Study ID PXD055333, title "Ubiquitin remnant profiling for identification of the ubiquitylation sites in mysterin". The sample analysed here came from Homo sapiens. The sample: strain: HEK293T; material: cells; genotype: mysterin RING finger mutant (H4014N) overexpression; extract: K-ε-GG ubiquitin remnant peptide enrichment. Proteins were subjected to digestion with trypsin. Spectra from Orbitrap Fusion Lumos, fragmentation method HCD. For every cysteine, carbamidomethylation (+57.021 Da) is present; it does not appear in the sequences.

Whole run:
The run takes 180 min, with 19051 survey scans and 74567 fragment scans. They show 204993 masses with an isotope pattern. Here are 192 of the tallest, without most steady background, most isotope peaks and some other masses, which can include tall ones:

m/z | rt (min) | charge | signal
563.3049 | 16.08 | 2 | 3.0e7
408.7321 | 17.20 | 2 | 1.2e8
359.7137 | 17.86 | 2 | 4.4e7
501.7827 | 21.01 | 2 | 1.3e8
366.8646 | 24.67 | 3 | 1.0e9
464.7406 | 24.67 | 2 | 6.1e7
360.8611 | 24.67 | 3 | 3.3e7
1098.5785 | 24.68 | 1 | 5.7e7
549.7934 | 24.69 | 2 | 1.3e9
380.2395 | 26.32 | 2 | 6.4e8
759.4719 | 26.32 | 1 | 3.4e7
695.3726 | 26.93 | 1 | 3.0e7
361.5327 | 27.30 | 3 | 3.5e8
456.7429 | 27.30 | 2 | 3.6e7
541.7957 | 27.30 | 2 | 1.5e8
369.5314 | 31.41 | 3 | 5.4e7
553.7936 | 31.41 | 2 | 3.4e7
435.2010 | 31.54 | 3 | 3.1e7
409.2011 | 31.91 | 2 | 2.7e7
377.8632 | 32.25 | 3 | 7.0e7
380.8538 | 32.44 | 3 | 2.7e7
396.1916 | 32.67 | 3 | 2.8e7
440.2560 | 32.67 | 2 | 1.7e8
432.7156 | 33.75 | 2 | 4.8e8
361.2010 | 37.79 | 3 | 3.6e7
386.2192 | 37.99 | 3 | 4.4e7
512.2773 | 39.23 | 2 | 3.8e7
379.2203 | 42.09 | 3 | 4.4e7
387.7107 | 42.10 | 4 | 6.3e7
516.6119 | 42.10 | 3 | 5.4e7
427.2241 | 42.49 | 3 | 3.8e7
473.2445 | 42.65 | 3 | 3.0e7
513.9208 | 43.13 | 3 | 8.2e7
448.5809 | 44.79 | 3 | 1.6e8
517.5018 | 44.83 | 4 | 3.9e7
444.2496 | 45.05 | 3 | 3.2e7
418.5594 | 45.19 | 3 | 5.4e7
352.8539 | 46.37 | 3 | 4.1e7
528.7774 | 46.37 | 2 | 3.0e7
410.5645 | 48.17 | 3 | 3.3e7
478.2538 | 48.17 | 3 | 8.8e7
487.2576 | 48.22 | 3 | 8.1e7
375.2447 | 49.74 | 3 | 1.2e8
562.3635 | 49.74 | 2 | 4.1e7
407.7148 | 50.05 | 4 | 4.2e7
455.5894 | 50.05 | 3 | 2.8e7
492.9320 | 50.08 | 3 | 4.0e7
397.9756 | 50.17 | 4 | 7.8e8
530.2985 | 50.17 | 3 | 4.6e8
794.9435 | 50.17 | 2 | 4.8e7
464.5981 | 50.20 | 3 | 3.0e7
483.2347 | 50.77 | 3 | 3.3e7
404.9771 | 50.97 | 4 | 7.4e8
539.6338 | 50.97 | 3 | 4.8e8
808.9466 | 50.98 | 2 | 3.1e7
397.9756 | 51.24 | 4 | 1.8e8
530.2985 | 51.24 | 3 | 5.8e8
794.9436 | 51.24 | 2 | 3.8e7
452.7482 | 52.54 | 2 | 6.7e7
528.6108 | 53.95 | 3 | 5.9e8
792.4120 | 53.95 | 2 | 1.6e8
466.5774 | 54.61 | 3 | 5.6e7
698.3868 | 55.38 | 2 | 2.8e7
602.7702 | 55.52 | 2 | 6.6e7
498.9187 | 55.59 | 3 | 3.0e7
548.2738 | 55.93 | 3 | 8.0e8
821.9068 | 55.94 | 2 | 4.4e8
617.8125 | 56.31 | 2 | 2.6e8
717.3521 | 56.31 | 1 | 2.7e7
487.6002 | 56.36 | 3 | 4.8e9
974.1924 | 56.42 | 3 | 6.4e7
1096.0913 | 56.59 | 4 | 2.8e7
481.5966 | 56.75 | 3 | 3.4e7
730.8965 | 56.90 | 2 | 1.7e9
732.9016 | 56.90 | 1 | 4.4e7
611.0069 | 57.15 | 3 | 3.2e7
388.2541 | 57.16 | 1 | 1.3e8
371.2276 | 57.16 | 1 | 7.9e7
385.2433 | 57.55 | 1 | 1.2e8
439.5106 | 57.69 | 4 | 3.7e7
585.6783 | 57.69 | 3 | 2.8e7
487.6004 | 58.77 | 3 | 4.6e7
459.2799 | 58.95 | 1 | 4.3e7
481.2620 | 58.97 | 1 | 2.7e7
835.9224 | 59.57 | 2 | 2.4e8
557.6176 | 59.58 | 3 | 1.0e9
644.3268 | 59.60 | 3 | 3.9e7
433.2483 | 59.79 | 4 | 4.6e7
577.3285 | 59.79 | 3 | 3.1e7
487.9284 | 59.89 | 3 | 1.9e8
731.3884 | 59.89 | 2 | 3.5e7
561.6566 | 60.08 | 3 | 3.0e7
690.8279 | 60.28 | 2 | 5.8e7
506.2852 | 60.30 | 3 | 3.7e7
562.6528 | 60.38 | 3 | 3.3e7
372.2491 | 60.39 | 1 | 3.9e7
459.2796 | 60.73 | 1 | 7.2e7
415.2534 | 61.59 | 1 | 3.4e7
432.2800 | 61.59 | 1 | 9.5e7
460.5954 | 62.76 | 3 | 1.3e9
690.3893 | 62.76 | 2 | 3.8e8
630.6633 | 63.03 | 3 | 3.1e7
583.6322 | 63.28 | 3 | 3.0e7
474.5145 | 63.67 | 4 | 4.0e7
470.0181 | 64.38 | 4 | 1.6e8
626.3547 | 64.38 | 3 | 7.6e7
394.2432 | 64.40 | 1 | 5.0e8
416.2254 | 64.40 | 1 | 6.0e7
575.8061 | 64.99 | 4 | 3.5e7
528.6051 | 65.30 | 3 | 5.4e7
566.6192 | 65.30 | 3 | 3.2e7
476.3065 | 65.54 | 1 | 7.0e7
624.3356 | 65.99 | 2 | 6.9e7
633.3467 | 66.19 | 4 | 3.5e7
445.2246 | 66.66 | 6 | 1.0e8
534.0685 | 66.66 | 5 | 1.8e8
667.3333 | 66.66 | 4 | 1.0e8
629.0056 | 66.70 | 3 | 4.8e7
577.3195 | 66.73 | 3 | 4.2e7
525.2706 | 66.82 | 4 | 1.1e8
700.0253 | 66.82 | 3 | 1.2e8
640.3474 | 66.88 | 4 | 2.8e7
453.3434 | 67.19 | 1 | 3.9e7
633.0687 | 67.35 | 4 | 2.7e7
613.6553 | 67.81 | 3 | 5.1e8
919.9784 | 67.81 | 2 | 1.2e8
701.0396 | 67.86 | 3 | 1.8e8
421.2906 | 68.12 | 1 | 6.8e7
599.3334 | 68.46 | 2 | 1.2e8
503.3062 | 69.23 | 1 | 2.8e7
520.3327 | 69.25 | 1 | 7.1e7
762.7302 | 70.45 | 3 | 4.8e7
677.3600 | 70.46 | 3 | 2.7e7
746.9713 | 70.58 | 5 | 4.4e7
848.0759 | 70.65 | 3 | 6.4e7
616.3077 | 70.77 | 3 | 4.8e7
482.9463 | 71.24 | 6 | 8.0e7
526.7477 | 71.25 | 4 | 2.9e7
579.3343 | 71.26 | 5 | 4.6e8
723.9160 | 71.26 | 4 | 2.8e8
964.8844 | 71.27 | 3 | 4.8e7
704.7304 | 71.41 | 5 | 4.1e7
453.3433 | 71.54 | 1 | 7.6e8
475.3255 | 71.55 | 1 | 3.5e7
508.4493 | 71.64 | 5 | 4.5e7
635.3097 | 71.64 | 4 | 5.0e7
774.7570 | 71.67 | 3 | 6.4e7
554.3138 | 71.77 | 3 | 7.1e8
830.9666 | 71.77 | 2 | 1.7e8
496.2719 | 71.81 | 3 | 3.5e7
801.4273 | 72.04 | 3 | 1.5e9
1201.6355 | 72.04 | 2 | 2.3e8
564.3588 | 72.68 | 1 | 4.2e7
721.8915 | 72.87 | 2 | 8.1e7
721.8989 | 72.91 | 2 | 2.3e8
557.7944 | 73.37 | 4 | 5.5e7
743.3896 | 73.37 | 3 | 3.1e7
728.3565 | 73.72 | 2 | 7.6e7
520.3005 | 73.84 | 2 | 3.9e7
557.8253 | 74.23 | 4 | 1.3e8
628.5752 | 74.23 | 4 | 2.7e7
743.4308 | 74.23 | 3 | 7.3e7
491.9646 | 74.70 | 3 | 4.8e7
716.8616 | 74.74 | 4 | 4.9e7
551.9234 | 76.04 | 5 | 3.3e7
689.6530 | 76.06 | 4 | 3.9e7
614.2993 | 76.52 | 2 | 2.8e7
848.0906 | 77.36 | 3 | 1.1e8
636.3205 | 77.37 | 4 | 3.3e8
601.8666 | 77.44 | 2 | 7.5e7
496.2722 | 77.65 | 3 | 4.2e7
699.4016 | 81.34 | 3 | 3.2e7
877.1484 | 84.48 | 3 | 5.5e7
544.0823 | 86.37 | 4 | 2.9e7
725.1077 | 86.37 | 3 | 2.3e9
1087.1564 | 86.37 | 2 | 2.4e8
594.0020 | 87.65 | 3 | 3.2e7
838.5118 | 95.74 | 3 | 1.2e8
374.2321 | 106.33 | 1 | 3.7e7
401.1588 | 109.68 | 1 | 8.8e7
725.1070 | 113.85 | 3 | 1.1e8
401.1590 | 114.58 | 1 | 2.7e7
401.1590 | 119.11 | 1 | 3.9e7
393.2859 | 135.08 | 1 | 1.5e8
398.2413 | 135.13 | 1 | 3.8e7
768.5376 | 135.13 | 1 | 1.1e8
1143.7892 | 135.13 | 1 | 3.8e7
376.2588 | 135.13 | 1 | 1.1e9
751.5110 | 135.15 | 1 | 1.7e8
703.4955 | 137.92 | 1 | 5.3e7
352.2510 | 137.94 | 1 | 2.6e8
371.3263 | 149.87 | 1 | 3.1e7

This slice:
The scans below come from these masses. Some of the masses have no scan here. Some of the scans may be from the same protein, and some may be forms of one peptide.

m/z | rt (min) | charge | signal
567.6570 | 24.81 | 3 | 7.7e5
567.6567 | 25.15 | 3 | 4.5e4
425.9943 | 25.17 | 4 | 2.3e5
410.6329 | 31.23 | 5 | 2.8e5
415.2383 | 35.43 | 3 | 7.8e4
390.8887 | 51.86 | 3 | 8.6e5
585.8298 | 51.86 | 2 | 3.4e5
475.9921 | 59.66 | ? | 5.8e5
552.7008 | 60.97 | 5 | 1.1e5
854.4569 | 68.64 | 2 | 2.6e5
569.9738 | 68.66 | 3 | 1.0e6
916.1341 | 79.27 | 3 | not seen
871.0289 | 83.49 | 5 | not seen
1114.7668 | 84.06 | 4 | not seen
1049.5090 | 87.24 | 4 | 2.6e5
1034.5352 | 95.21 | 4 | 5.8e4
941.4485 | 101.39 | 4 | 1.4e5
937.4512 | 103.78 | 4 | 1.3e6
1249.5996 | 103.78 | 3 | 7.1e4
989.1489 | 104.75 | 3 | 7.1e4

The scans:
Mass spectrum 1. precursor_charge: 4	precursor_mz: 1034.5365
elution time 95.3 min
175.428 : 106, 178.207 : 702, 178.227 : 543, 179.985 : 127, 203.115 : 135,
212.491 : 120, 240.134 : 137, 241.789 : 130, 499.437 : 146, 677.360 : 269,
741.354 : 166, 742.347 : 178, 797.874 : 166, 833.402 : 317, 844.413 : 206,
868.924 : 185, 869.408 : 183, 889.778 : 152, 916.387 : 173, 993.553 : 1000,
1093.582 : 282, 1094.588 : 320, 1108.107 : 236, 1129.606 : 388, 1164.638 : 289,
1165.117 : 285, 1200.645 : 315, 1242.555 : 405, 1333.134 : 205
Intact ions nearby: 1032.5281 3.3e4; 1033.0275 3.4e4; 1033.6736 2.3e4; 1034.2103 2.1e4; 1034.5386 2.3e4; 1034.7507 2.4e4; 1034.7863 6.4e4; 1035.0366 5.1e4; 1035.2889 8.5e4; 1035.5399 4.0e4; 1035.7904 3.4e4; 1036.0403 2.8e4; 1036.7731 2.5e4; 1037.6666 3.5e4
Best candidate: RCGTLGAQPDGEPAALAAAAAAEPPFYK[+114.0429]DVWQVIVKPR
Probability: 55%
Alternative assignments: something unlisted (prob. 45%)
From: Insulin receptor substrate 4 (IRS4, O14654), if the peptide is right
Peak labels: 240.134 internal-PAA, 741.354 b15++, 797.874 b16++, 833.402 b17++, 844.413 b8, 868.924 b18++, 993.553 y15++, 1093.582 y17++, 1164.638 y19++, 1242.555 b12

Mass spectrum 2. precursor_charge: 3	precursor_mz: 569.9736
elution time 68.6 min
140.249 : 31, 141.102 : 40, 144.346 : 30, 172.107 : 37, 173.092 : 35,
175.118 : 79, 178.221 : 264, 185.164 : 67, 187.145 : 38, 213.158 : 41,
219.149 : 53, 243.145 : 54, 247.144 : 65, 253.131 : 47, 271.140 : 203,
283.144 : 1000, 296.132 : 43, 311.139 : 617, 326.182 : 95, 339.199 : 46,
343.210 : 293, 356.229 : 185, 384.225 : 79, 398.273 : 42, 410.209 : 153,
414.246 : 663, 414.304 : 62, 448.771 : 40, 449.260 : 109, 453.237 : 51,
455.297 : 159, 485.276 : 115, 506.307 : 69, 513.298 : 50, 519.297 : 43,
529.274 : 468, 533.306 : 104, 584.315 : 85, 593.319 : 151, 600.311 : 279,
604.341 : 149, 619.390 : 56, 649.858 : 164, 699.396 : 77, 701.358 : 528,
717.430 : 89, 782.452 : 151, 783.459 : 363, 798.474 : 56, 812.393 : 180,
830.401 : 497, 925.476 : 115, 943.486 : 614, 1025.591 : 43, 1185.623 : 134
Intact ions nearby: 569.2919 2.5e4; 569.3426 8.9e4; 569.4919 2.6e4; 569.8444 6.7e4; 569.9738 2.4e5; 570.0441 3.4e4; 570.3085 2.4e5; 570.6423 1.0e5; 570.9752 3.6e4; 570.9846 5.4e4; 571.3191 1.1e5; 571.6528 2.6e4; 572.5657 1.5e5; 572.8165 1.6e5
Best candidate: YFVLK[+114.0429]LETADAPAR
Probability: 99%
From: Insulin receptor substrate 4 (IRS4, O14654)
Peak labels: 172.107 y3++, 173.092 internal-TA, 175.118 y1, 185.164 internal-VL-CO, 213.158 internal-VL, 219.149 internal-FV-CO, 247.144 internal-FV, 283.144 a2, 311.139 b2, 326.182 y3-NH3, 343.210 y3, 356.229 internal-LK[+114.0429], 410.209 b3, 414.246 y4, 455.297 internal-VLK[+114.0429], 485.276 internal-K[+114.0429]LE, 529.274 y5, 584.315 y10-H2O++, 593.319 y10++, 600.311 y6, 649.858 y11++, 699.396 y12++, 701.358 y7, 812.393 y8-H2O, 830.401 y8, 925.476 y9-H2O, 943.486 y9, 1185.623 y10

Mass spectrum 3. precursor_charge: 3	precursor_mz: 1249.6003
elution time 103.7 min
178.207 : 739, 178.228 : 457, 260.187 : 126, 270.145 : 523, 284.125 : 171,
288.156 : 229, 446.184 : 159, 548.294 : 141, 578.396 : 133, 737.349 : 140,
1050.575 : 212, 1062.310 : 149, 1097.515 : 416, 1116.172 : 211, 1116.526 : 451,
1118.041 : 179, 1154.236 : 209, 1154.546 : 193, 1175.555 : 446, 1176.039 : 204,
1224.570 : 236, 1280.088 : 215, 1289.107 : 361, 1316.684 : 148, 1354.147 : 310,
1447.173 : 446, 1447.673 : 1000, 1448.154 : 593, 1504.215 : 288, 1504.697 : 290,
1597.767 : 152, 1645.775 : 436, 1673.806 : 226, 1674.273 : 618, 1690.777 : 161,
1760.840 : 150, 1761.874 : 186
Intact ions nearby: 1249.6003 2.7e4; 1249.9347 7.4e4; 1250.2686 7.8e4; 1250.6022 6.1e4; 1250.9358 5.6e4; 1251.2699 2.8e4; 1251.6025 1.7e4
Best candidate: STVIGPGELWMQVDDCVVAQNMHELFLEK[+114.0429]MR
Probability: 90%
From: Insulin receptor substrate 4 (IRS4, O14654)
Peak labels: 270.145 b3-H2O, 284.125 internal-PGE, 288.156 b3, 446.184 internal-WMQ, 548.294 y3, 1050.575 y7, 1224.570 y19++, 1280.088 y20-NH3++, 1316.684 y9, 1354.147 y21++, 1447.173 y22++, 1447.673 y22++ iso1, 1673.806 y27++, 1760.840 y13

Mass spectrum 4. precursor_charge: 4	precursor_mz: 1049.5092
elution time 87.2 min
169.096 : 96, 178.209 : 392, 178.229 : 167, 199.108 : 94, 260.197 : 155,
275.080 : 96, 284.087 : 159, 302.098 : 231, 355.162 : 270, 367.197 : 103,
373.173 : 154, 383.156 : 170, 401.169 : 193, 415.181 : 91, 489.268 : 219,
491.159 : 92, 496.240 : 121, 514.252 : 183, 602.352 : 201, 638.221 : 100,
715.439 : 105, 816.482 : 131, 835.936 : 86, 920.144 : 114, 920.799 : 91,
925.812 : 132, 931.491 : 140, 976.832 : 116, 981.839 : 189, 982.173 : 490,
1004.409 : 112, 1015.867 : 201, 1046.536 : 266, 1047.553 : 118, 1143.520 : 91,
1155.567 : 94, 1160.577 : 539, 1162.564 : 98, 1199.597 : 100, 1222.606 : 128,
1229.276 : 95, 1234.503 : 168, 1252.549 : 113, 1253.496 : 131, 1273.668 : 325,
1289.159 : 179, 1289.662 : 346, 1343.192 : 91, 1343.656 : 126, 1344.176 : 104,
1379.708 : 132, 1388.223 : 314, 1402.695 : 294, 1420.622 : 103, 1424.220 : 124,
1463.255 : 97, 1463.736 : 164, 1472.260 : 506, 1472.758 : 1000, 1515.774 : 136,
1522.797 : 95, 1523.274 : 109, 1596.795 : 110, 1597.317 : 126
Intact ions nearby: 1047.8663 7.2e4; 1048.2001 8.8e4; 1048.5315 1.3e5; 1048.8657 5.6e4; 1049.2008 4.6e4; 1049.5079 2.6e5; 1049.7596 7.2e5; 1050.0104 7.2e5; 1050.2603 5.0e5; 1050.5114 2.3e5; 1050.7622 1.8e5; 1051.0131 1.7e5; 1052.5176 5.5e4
Best candidate: EGDVLSNCEFTPAPTPQEHLTK[+114.0429]NLELNDDTILNDIK
Probability: 99%
From: Tetratricopeptide repeat protein 27 (TTC27, Q6P3X3)
Peak labels: 169.096 internal-PA, 199.108 internal-TP, 260.197 y2, 275.080 internal-NC, 284.087 b3-H2O, 302.098 b3, 355.162 internal-PQE, 367.197 internal-TPAP, 373.173 a4, 383.156 b4-H2O, 401.169 b4, 489.268 y4, 491.159 internal-SNCE, 496.240 b5-H2O, 514.252 b5, 602.352 y5, 715.439 y6, 816.482 y7, 925.812 y23+++, 981.839 y25+++, 982.173 y25+++ iso1, 1004.409 b9, 1046.536 y9, 1160.577 y10, 1234.503 b11-H2O, 1273.668 y11, 1289.159 y21++, 1289.662 y21++ iso1, 1379.708 y23-NH3++, 1388.223 y23++, 1402.695 y12, 1420.622 b13, 1463.255 y25-H2O++, 1463.736 y25-NH3++, 1472.260 y25++, 1472.758 y25++ iso1, 1515.774 y13, 1522.797 y26++

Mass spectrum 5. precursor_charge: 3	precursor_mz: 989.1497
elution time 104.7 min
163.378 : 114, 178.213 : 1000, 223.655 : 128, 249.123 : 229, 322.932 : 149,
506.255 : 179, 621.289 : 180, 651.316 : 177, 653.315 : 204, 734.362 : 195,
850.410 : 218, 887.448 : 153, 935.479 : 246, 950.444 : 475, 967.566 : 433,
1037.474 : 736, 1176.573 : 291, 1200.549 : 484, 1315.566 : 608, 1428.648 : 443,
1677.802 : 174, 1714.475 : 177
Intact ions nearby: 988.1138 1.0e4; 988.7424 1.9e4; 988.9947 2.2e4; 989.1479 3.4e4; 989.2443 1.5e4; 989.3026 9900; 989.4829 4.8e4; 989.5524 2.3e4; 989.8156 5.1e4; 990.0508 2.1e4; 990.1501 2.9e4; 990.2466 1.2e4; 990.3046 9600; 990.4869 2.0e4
Best candidate: IDSYLEK[+114.0429]QVVTFLDYSTDLDTTER
Probability: 90%
From: Tetratricopeptide repeat protein 27 (TTC27, Q6P3X3)
Peak labels: 249.123 internal-TF, 506.255 y4, 621.289 y5, 734.362 y6, 950.444 y8, 1037.474 y9, 1200.549 y10, 1315.566 y11, 1428.648 y12

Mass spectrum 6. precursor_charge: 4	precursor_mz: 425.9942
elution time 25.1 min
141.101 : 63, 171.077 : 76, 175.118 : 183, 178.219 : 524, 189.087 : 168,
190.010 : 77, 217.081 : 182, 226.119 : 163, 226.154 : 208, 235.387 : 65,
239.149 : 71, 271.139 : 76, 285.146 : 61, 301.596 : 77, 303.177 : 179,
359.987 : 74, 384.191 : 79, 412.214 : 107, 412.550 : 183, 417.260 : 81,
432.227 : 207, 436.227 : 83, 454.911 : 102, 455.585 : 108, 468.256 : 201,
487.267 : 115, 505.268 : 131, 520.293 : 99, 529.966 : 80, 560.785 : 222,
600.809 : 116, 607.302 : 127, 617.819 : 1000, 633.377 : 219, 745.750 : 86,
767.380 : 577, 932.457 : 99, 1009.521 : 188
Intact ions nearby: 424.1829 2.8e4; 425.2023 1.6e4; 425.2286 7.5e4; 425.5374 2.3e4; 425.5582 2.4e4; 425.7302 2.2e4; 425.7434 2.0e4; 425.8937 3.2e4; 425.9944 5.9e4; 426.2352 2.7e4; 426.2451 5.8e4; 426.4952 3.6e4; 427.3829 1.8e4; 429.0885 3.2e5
Best candidate: IKPKPQK[+114.0429]PTHEQR
Probability: 99%
From: Insulin receptor substrate 4 (IRS4, O14654)
Peak labels: 175.118 y1, 226.119 internal-PQ, 226.154 internal-KP, 285.146 y4++, 303.177 y2, 384.191 y6++, 412.214 y9+++, 432.227 y3, 454.911 y10+++, 468.256 internal-PQK[+114.0429], 487.267 y11+++, 505.268 y7++, 529.966 y12+++, 560.785 y8-NH3++, 617.819 y9++, 767.380 y6, 1009.521 y7

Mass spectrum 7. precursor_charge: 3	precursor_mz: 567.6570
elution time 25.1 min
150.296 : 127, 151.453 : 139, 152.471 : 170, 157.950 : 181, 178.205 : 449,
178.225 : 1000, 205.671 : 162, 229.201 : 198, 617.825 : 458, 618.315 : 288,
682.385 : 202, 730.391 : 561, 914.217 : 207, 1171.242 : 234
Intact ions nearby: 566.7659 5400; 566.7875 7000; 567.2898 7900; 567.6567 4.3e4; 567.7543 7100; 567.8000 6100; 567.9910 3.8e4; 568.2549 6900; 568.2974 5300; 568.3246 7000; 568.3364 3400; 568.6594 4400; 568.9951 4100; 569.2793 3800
Best candidate: IKPKPQK[+114.0429]PTHEQR
Probability: 60%
Alternative assignments: something unlisted (prob. 40%)
From: Insulin receptor substrate 4 (IRS4, O14654), if the peptide is right
Peak labels: 617.825 y9++, 730.391 y11++

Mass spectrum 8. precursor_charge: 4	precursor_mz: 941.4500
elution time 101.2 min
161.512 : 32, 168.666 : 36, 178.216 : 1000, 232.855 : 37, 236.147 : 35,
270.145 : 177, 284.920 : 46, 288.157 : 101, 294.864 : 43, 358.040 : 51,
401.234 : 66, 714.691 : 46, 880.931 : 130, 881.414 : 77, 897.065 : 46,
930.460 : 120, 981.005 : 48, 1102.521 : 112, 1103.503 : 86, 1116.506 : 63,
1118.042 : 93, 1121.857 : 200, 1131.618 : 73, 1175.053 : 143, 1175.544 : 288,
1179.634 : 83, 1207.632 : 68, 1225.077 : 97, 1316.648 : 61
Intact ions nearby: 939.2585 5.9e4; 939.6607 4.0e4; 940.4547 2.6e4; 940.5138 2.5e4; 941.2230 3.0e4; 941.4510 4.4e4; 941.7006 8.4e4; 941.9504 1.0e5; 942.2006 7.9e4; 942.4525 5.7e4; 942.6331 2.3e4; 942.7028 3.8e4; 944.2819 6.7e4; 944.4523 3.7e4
Best candidate: STVIGPGELWM[+15.9949]QVDDCVVAQNMHELFLEK[+114.0429]MR
Probability: 60%
Alternative assignments: something unlisted (prob. 40%)
From: Insulin receptor substrate 4 (IRS4, O14654), if the peptide is right
Peak labels: 270.145 b3-H2O, 288.157 b3, 401.234 b4, 880.931 y13++, 930.460 y14++, 1102.521 y26+++, 1175.053 y18++, 1179.634 y8

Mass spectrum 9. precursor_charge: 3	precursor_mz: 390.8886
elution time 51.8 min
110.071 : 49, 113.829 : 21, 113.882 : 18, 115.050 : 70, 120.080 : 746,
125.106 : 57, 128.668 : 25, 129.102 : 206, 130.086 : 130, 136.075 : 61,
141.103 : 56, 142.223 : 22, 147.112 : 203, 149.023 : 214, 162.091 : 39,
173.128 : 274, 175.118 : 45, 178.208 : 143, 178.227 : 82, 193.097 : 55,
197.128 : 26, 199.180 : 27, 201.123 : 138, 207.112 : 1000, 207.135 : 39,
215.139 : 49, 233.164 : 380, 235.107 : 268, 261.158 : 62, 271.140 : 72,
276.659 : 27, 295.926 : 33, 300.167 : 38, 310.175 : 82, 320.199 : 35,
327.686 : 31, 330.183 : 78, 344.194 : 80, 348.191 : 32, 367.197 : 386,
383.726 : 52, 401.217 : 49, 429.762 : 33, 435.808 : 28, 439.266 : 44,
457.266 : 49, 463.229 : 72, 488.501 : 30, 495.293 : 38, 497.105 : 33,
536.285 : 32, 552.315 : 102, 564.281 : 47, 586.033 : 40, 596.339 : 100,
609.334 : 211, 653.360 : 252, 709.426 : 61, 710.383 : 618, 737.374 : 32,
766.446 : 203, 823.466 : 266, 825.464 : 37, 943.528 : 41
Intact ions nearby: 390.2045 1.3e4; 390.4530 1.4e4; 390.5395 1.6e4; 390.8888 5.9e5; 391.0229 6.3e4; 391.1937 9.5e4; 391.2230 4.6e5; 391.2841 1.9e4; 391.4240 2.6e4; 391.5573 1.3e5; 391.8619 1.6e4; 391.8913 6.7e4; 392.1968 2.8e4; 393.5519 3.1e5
Best candidate: LSFITK[+114.0429]GYK
Probability: 99%
From: Insulin receptor substrate 4 (IRS4, O14654)
Peak labels: 120.080 imm F, 129.102 y1-H2O, 130.086 y1-NH3, 136.075 imm Y, 147.112 y1, 173.128 a2, 197.128 internal-IT-H2O, 201.123 b2, 207.112 internal-SF-CO, 215.139 internal-IT, 233.164 internal-FI-CO, 235.107 internal-SF, 261.158 internal-FI, 300.167 internal-K[+114.0429]G, 310.175 y2, 320.199 a3, 330.183 b3-H2O, 344.194 internal-TK[+114.0429], 348.191 b3, 367.197 y3, 463.229 internal-K[+114.0429]GY, 609.334 y4, 710.383 y5, 823.466 y6

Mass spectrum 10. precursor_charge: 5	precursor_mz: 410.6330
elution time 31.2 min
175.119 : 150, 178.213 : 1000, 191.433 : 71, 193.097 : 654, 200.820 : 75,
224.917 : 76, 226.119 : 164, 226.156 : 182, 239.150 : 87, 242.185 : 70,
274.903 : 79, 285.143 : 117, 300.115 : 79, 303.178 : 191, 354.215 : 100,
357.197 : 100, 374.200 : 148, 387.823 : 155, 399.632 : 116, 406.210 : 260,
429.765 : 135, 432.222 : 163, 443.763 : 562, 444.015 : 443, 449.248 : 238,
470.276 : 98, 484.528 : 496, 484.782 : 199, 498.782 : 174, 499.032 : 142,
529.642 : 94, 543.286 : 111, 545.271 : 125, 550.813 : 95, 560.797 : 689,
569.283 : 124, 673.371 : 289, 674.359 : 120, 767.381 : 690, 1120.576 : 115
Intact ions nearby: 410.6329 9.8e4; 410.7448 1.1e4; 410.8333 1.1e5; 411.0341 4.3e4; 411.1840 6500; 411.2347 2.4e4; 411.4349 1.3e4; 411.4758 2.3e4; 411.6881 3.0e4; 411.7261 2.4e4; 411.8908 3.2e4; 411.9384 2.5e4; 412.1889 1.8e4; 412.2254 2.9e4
Compared with scan 6, this peptide measures about 348.18 Da heavier. Shared peaks include scan 6's y1, y2, y3, y4++ and y6.
Best candidate: GYK[+114.0429]IKPKPQKPTHEQR
Probability: 60%
Alternative assignments: GYKIK[+114.0429]PKPQKPTHEQR (prob. 35%)
From: Insulin receptor substrate 4 (IRS4, O14654)
Peak labels for the leading candidate: 175.119 y1, 193.097 a2, 226.119 internal-PQ, 226.156 internal-KP, 242.185 internal-IK, 285.143 y4++, 303.178 y2, 354.215 internal-KPQ, 374.200 y9+++, 406.210 internal-YK[+114.0429], 432.222 y3, 449.248 y11+++, 529.642 y13+++, 560.797 y9++, 569.283 y4, 673.371 y11++, 767.381 y6, 1120.576 y9

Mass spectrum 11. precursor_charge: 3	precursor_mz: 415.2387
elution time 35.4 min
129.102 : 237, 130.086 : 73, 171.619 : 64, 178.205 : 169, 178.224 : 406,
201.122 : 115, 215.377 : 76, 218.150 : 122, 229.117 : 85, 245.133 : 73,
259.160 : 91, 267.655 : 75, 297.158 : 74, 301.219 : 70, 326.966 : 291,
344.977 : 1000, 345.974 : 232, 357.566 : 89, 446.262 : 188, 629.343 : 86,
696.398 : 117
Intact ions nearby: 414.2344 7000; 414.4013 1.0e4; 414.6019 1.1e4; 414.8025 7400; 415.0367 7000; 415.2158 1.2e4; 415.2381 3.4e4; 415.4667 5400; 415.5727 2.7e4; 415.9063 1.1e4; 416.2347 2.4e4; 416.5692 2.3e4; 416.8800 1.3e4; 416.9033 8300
Best candidate: KAK[+114.0429]DQLDIAK
Probability: 35%
Alternative assignments: K[+114.0429]AKDQLDIAK (prob. 25%); something unlisted (prob. 40%)
From: Tetratricopeptide repeat protein 27 (TTC27, Q6P3X3), if the peptide is right
Peak labels for the leading candidate: 129.102 y1-H2O, 130.086 y1-NH3, 201.122 y2-NH3, 218.150 y2, 446.262 y4

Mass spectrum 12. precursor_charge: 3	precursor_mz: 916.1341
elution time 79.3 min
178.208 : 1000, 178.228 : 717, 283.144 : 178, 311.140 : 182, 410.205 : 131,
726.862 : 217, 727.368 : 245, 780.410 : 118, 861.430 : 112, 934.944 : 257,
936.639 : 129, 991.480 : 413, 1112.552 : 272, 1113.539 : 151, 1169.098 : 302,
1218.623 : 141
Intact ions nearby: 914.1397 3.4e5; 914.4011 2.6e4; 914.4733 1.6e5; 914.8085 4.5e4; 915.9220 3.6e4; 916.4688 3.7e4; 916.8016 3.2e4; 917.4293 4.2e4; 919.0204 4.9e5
Compared with scan 2, this peptide measures about 1038.48 Da heavier. The peaks in common include scan 2's b2 and b3. Moved by the same mass, divided by the ion's charge: scan 2's y10++ to 1112.552 (y18++ here), y11++ to 1169.098 (y19++ here), y12++ to 1218.623 (y20++ here).
Best candidate: YFVLK[+114.0429]LETADAPARLEYYENAR
Probability: 90%
From: Insulin receptor substrate 4 (IRS4, O14654)
Peak labels: 283.144 a2, 311.140 b2, 410.205 b3, 726.862 y12++, 727.368 y12++ iso1, 861.430 y15-H2O++, 934.944 y16++, 991.480 y17++, 1112.552 y18++, 1169.098 y19++, 1218.623 y20++

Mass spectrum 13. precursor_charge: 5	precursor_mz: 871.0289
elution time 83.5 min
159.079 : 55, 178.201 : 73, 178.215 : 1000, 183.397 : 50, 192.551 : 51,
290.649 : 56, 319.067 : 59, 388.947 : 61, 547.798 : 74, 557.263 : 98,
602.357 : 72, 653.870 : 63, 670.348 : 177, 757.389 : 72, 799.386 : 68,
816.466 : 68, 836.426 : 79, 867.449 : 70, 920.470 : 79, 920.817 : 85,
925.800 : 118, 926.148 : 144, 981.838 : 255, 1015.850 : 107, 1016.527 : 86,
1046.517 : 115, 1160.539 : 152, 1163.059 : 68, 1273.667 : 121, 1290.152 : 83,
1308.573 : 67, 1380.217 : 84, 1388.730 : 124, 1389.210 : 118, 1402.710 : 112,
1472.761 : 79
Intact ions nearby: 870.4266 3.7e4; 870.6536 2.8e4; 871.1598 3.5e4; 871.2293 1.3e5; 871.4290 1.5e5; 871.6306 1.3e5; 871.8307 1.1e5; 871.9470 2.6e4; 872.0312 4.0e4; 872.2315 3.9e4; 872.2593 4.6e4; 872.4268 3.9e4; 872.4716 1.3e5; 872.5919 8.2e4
Against scan 4, the neutral mass is about 156.10 Da heavier. Shared peaks include that scan's y5, y9, y11, y12, y23+++ and y25+++. Shifted by that mass: that scan's b4 to 557.263 (b5 here), b5 to 670.348 (b6 here).
Best candidate: REGDVLSNCEFTPAPTPQEHLTK[+114.0429]NLELNDDTILNDIK
Probability: 90%
From: Tetratricopeptide repeat protein 27 (TTC27, Q6P3X3)
Peak labels: 557.263 b5, 602.357 y5, 670.348 b6, 757.389 b7, 925.800 y23+++, 981.838 y25+++, 1046.517 y9, 1273.667 y11, 1402.710 y12

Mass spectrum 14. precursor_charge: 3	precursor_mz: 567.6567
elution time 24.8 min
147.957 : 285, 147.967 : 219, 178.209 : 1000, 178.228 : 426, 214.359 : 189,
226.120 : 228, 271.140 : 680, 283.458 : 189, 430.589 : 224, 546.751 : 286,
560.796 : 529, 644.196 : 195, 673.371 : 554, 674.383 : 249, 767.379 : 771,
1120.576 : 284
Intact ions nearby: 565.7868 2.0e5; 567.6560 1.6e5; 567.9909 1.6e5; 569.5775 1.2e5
Best candidate: IK[+114.0429]PKPQKPTHEQR
Probability: 90%
From: Insulin receptor substrate 4 (IRS4, O14654)
Peak labels: 560.796 y9++, 673.371 y11++, 767.379 y6, 1120.576 y9

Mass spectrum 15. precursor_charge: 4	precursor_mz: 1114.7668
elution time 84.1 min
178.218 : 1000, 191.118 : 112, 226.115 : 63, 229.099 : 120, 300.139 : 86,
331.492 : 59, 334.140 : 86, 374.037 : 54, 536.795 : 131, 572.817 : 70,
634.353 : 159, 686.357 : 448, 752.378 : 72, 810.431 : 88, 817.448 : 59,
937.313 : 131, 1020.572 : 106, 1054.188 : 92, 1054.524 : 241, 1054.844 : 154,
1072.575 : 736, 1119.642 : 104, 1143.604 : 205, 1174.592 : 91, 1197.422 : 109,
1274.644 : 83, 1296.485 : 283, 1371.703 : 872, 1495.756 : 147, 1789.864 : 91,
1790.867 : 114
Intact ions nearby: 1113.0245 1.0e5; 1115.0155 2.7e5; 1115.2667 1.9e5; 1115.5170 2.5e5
Best candidate: AFDEDEDDPYVPMRPGVATPLVSSSDYMPMAPQNVSASK[+114.0429]K
Probability: 60%
Alternative assignments: something unlisted (prob. 40%)
From: Insulin receptor substrate 4 (IRS4, O14654), if the peptide is right
Peak labels: 191.118 a2, 229.099 internal-PM, 300.139 internal-PMA, 334.140 b3, 536.795 y9++, 634.353 y5, 686.357 y12++, 937.313 b8, 1054.188 y29+++, 1054.524 y29+++ iso1, 1072.575 y9, 1143.604 y10, 1197.422 b10, 1274.644 y11, 1296.485 b11, 1371.703 y12

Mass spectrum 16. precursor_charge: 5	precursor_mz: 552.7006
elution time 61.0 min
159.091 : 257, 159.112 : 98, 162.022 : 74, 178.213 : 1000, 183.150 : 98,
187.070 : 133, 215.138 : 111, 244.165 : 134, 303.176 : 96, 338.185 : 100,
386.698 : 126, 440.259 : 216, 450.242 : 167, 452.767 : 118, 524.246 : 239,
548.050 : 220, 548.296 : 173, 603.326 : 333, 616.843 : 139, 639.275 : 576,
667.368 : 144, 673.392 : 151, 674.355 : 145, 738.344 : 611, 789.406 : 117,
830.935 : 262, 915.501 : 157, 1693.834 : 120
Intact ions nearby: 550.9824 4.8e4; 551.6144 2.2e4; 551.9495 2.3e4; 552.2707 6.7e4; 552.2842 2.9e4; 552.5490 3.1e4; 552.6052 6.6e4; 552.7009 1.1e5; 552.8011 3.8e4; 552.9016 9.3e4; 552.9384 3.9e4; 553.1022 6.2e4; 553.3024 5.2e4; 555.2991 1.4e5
Best candidate: VQQMHRPK[+114.0429]LIGEELAQLK[+114.0429]EQR
Probability: 35%
Alternative assignments: something unlisted (prob. 65%)
From: Ataxin-3 (ATXN3, P54252), if the peptide is right
Peak labels: 303.176 y2, 338.185 b3-H2O, 616.843 b9++, 673.392 b10++, 674.355 y4, 830.935 b13++, 915.501 y6

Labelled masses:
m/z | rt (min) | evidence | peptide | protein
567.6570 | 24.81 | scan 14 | IK[+114.0429]PKPQKPTHEQR | IRS4
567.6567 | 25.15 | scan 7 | IKPKPQK[+114.0429]PTHEQR (uncertain) | IRS4, if the peptide is right
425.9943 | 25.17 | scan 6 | IKPKPQK[+114.0429]PTHEQR | IRS4
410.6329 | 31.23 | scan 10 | GYK[+114.0429]IKPKPQKPTHEQR (site uncertain) | IRS4
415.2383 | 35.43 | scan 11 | KAK[+114.0429]DQLDIAK (only a guess) | TTC27, if the peptide is right
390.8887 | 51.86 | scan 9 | LSFITK[+114.0429]GYK | IRS4
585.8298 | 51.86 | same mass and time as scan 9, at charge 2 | LSFITK[+114.0429]GYK | IRS4
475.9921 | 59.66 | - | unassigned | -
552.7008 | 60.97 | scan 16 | VQQMHRPK[+114.0429]LIGEELAQLK[+114.0429]EQR (only a guess) | ATXN3, if the peptide is right
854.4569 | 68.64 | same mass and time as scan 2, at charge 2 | YFVLK[+114.0429]LETADAPAR | IRS4
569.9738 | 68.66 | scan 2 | YFVLK[+114.0429]LETADAPAR | IRS4
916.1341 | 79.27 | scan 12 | YFVLK[+114.0429]LETADAPARLEYYENAR | IRS4
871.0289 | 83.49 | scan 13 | REGDVLSNCEFTPAPTPQEHLTK[+114.0429]NLELNDDTILNDIK | TTC27
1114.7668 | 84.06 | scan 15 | AFDEDEDDPYVPMRPGVATPLVSSSDYMPMAPQNVSASK[+114.0429]K (uncertain) | IRS4, if the peptide is right
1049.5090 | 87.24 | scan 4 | EGDVLSNCEFTPAPTPQEHLTK[+114.0429]NLELNDDTILNDIK | TTC27
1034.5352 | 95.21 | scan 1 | RCGTLGAQPDGEPAALAAAAAAEPPFYK[+114.0429]DVWQVIVKPR (uncertain) | IRS4, if the peptide is right
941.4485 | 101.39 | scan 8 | STVIGPGELWM[+15.9949]QVDDCVVAQNMHELFLEK[+114.0429]MR (uncertain) | IRS4, if the peptide is right
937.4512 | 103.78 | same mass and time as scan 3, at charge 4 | STVIGPGELWMQVDDCVVAQNMHELFLEK[+114.0429]MR | IRS4
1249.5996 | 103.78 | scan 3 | STVIGPGELWMQVDDCVVAQNMHELFLEK[+114.0429]MR | IRS4
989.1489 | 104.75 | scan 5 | IDSYLEK[+114.0429]QVVTFLDYSTDLDTTER | TTC27

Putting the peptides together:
- Scans 2, 3, 6, 9, 10, 12 and 14: 6 peptides of Insulin receptor substrate 4 (IRS4, O14654). These scans cover residues 95-116, 299-329 and 892-913 of its 1257 residues. Scans 1, 7, 8 and 15 may belong here too.
- Scans 4, 5 and 13: 3 peptides of Tetratricopeptide repeat protein 27 (TTC27, Q6P3X3). These scans cover residues 66-89 and 291-327 of its 843 residues. Scan 11 may belong here too.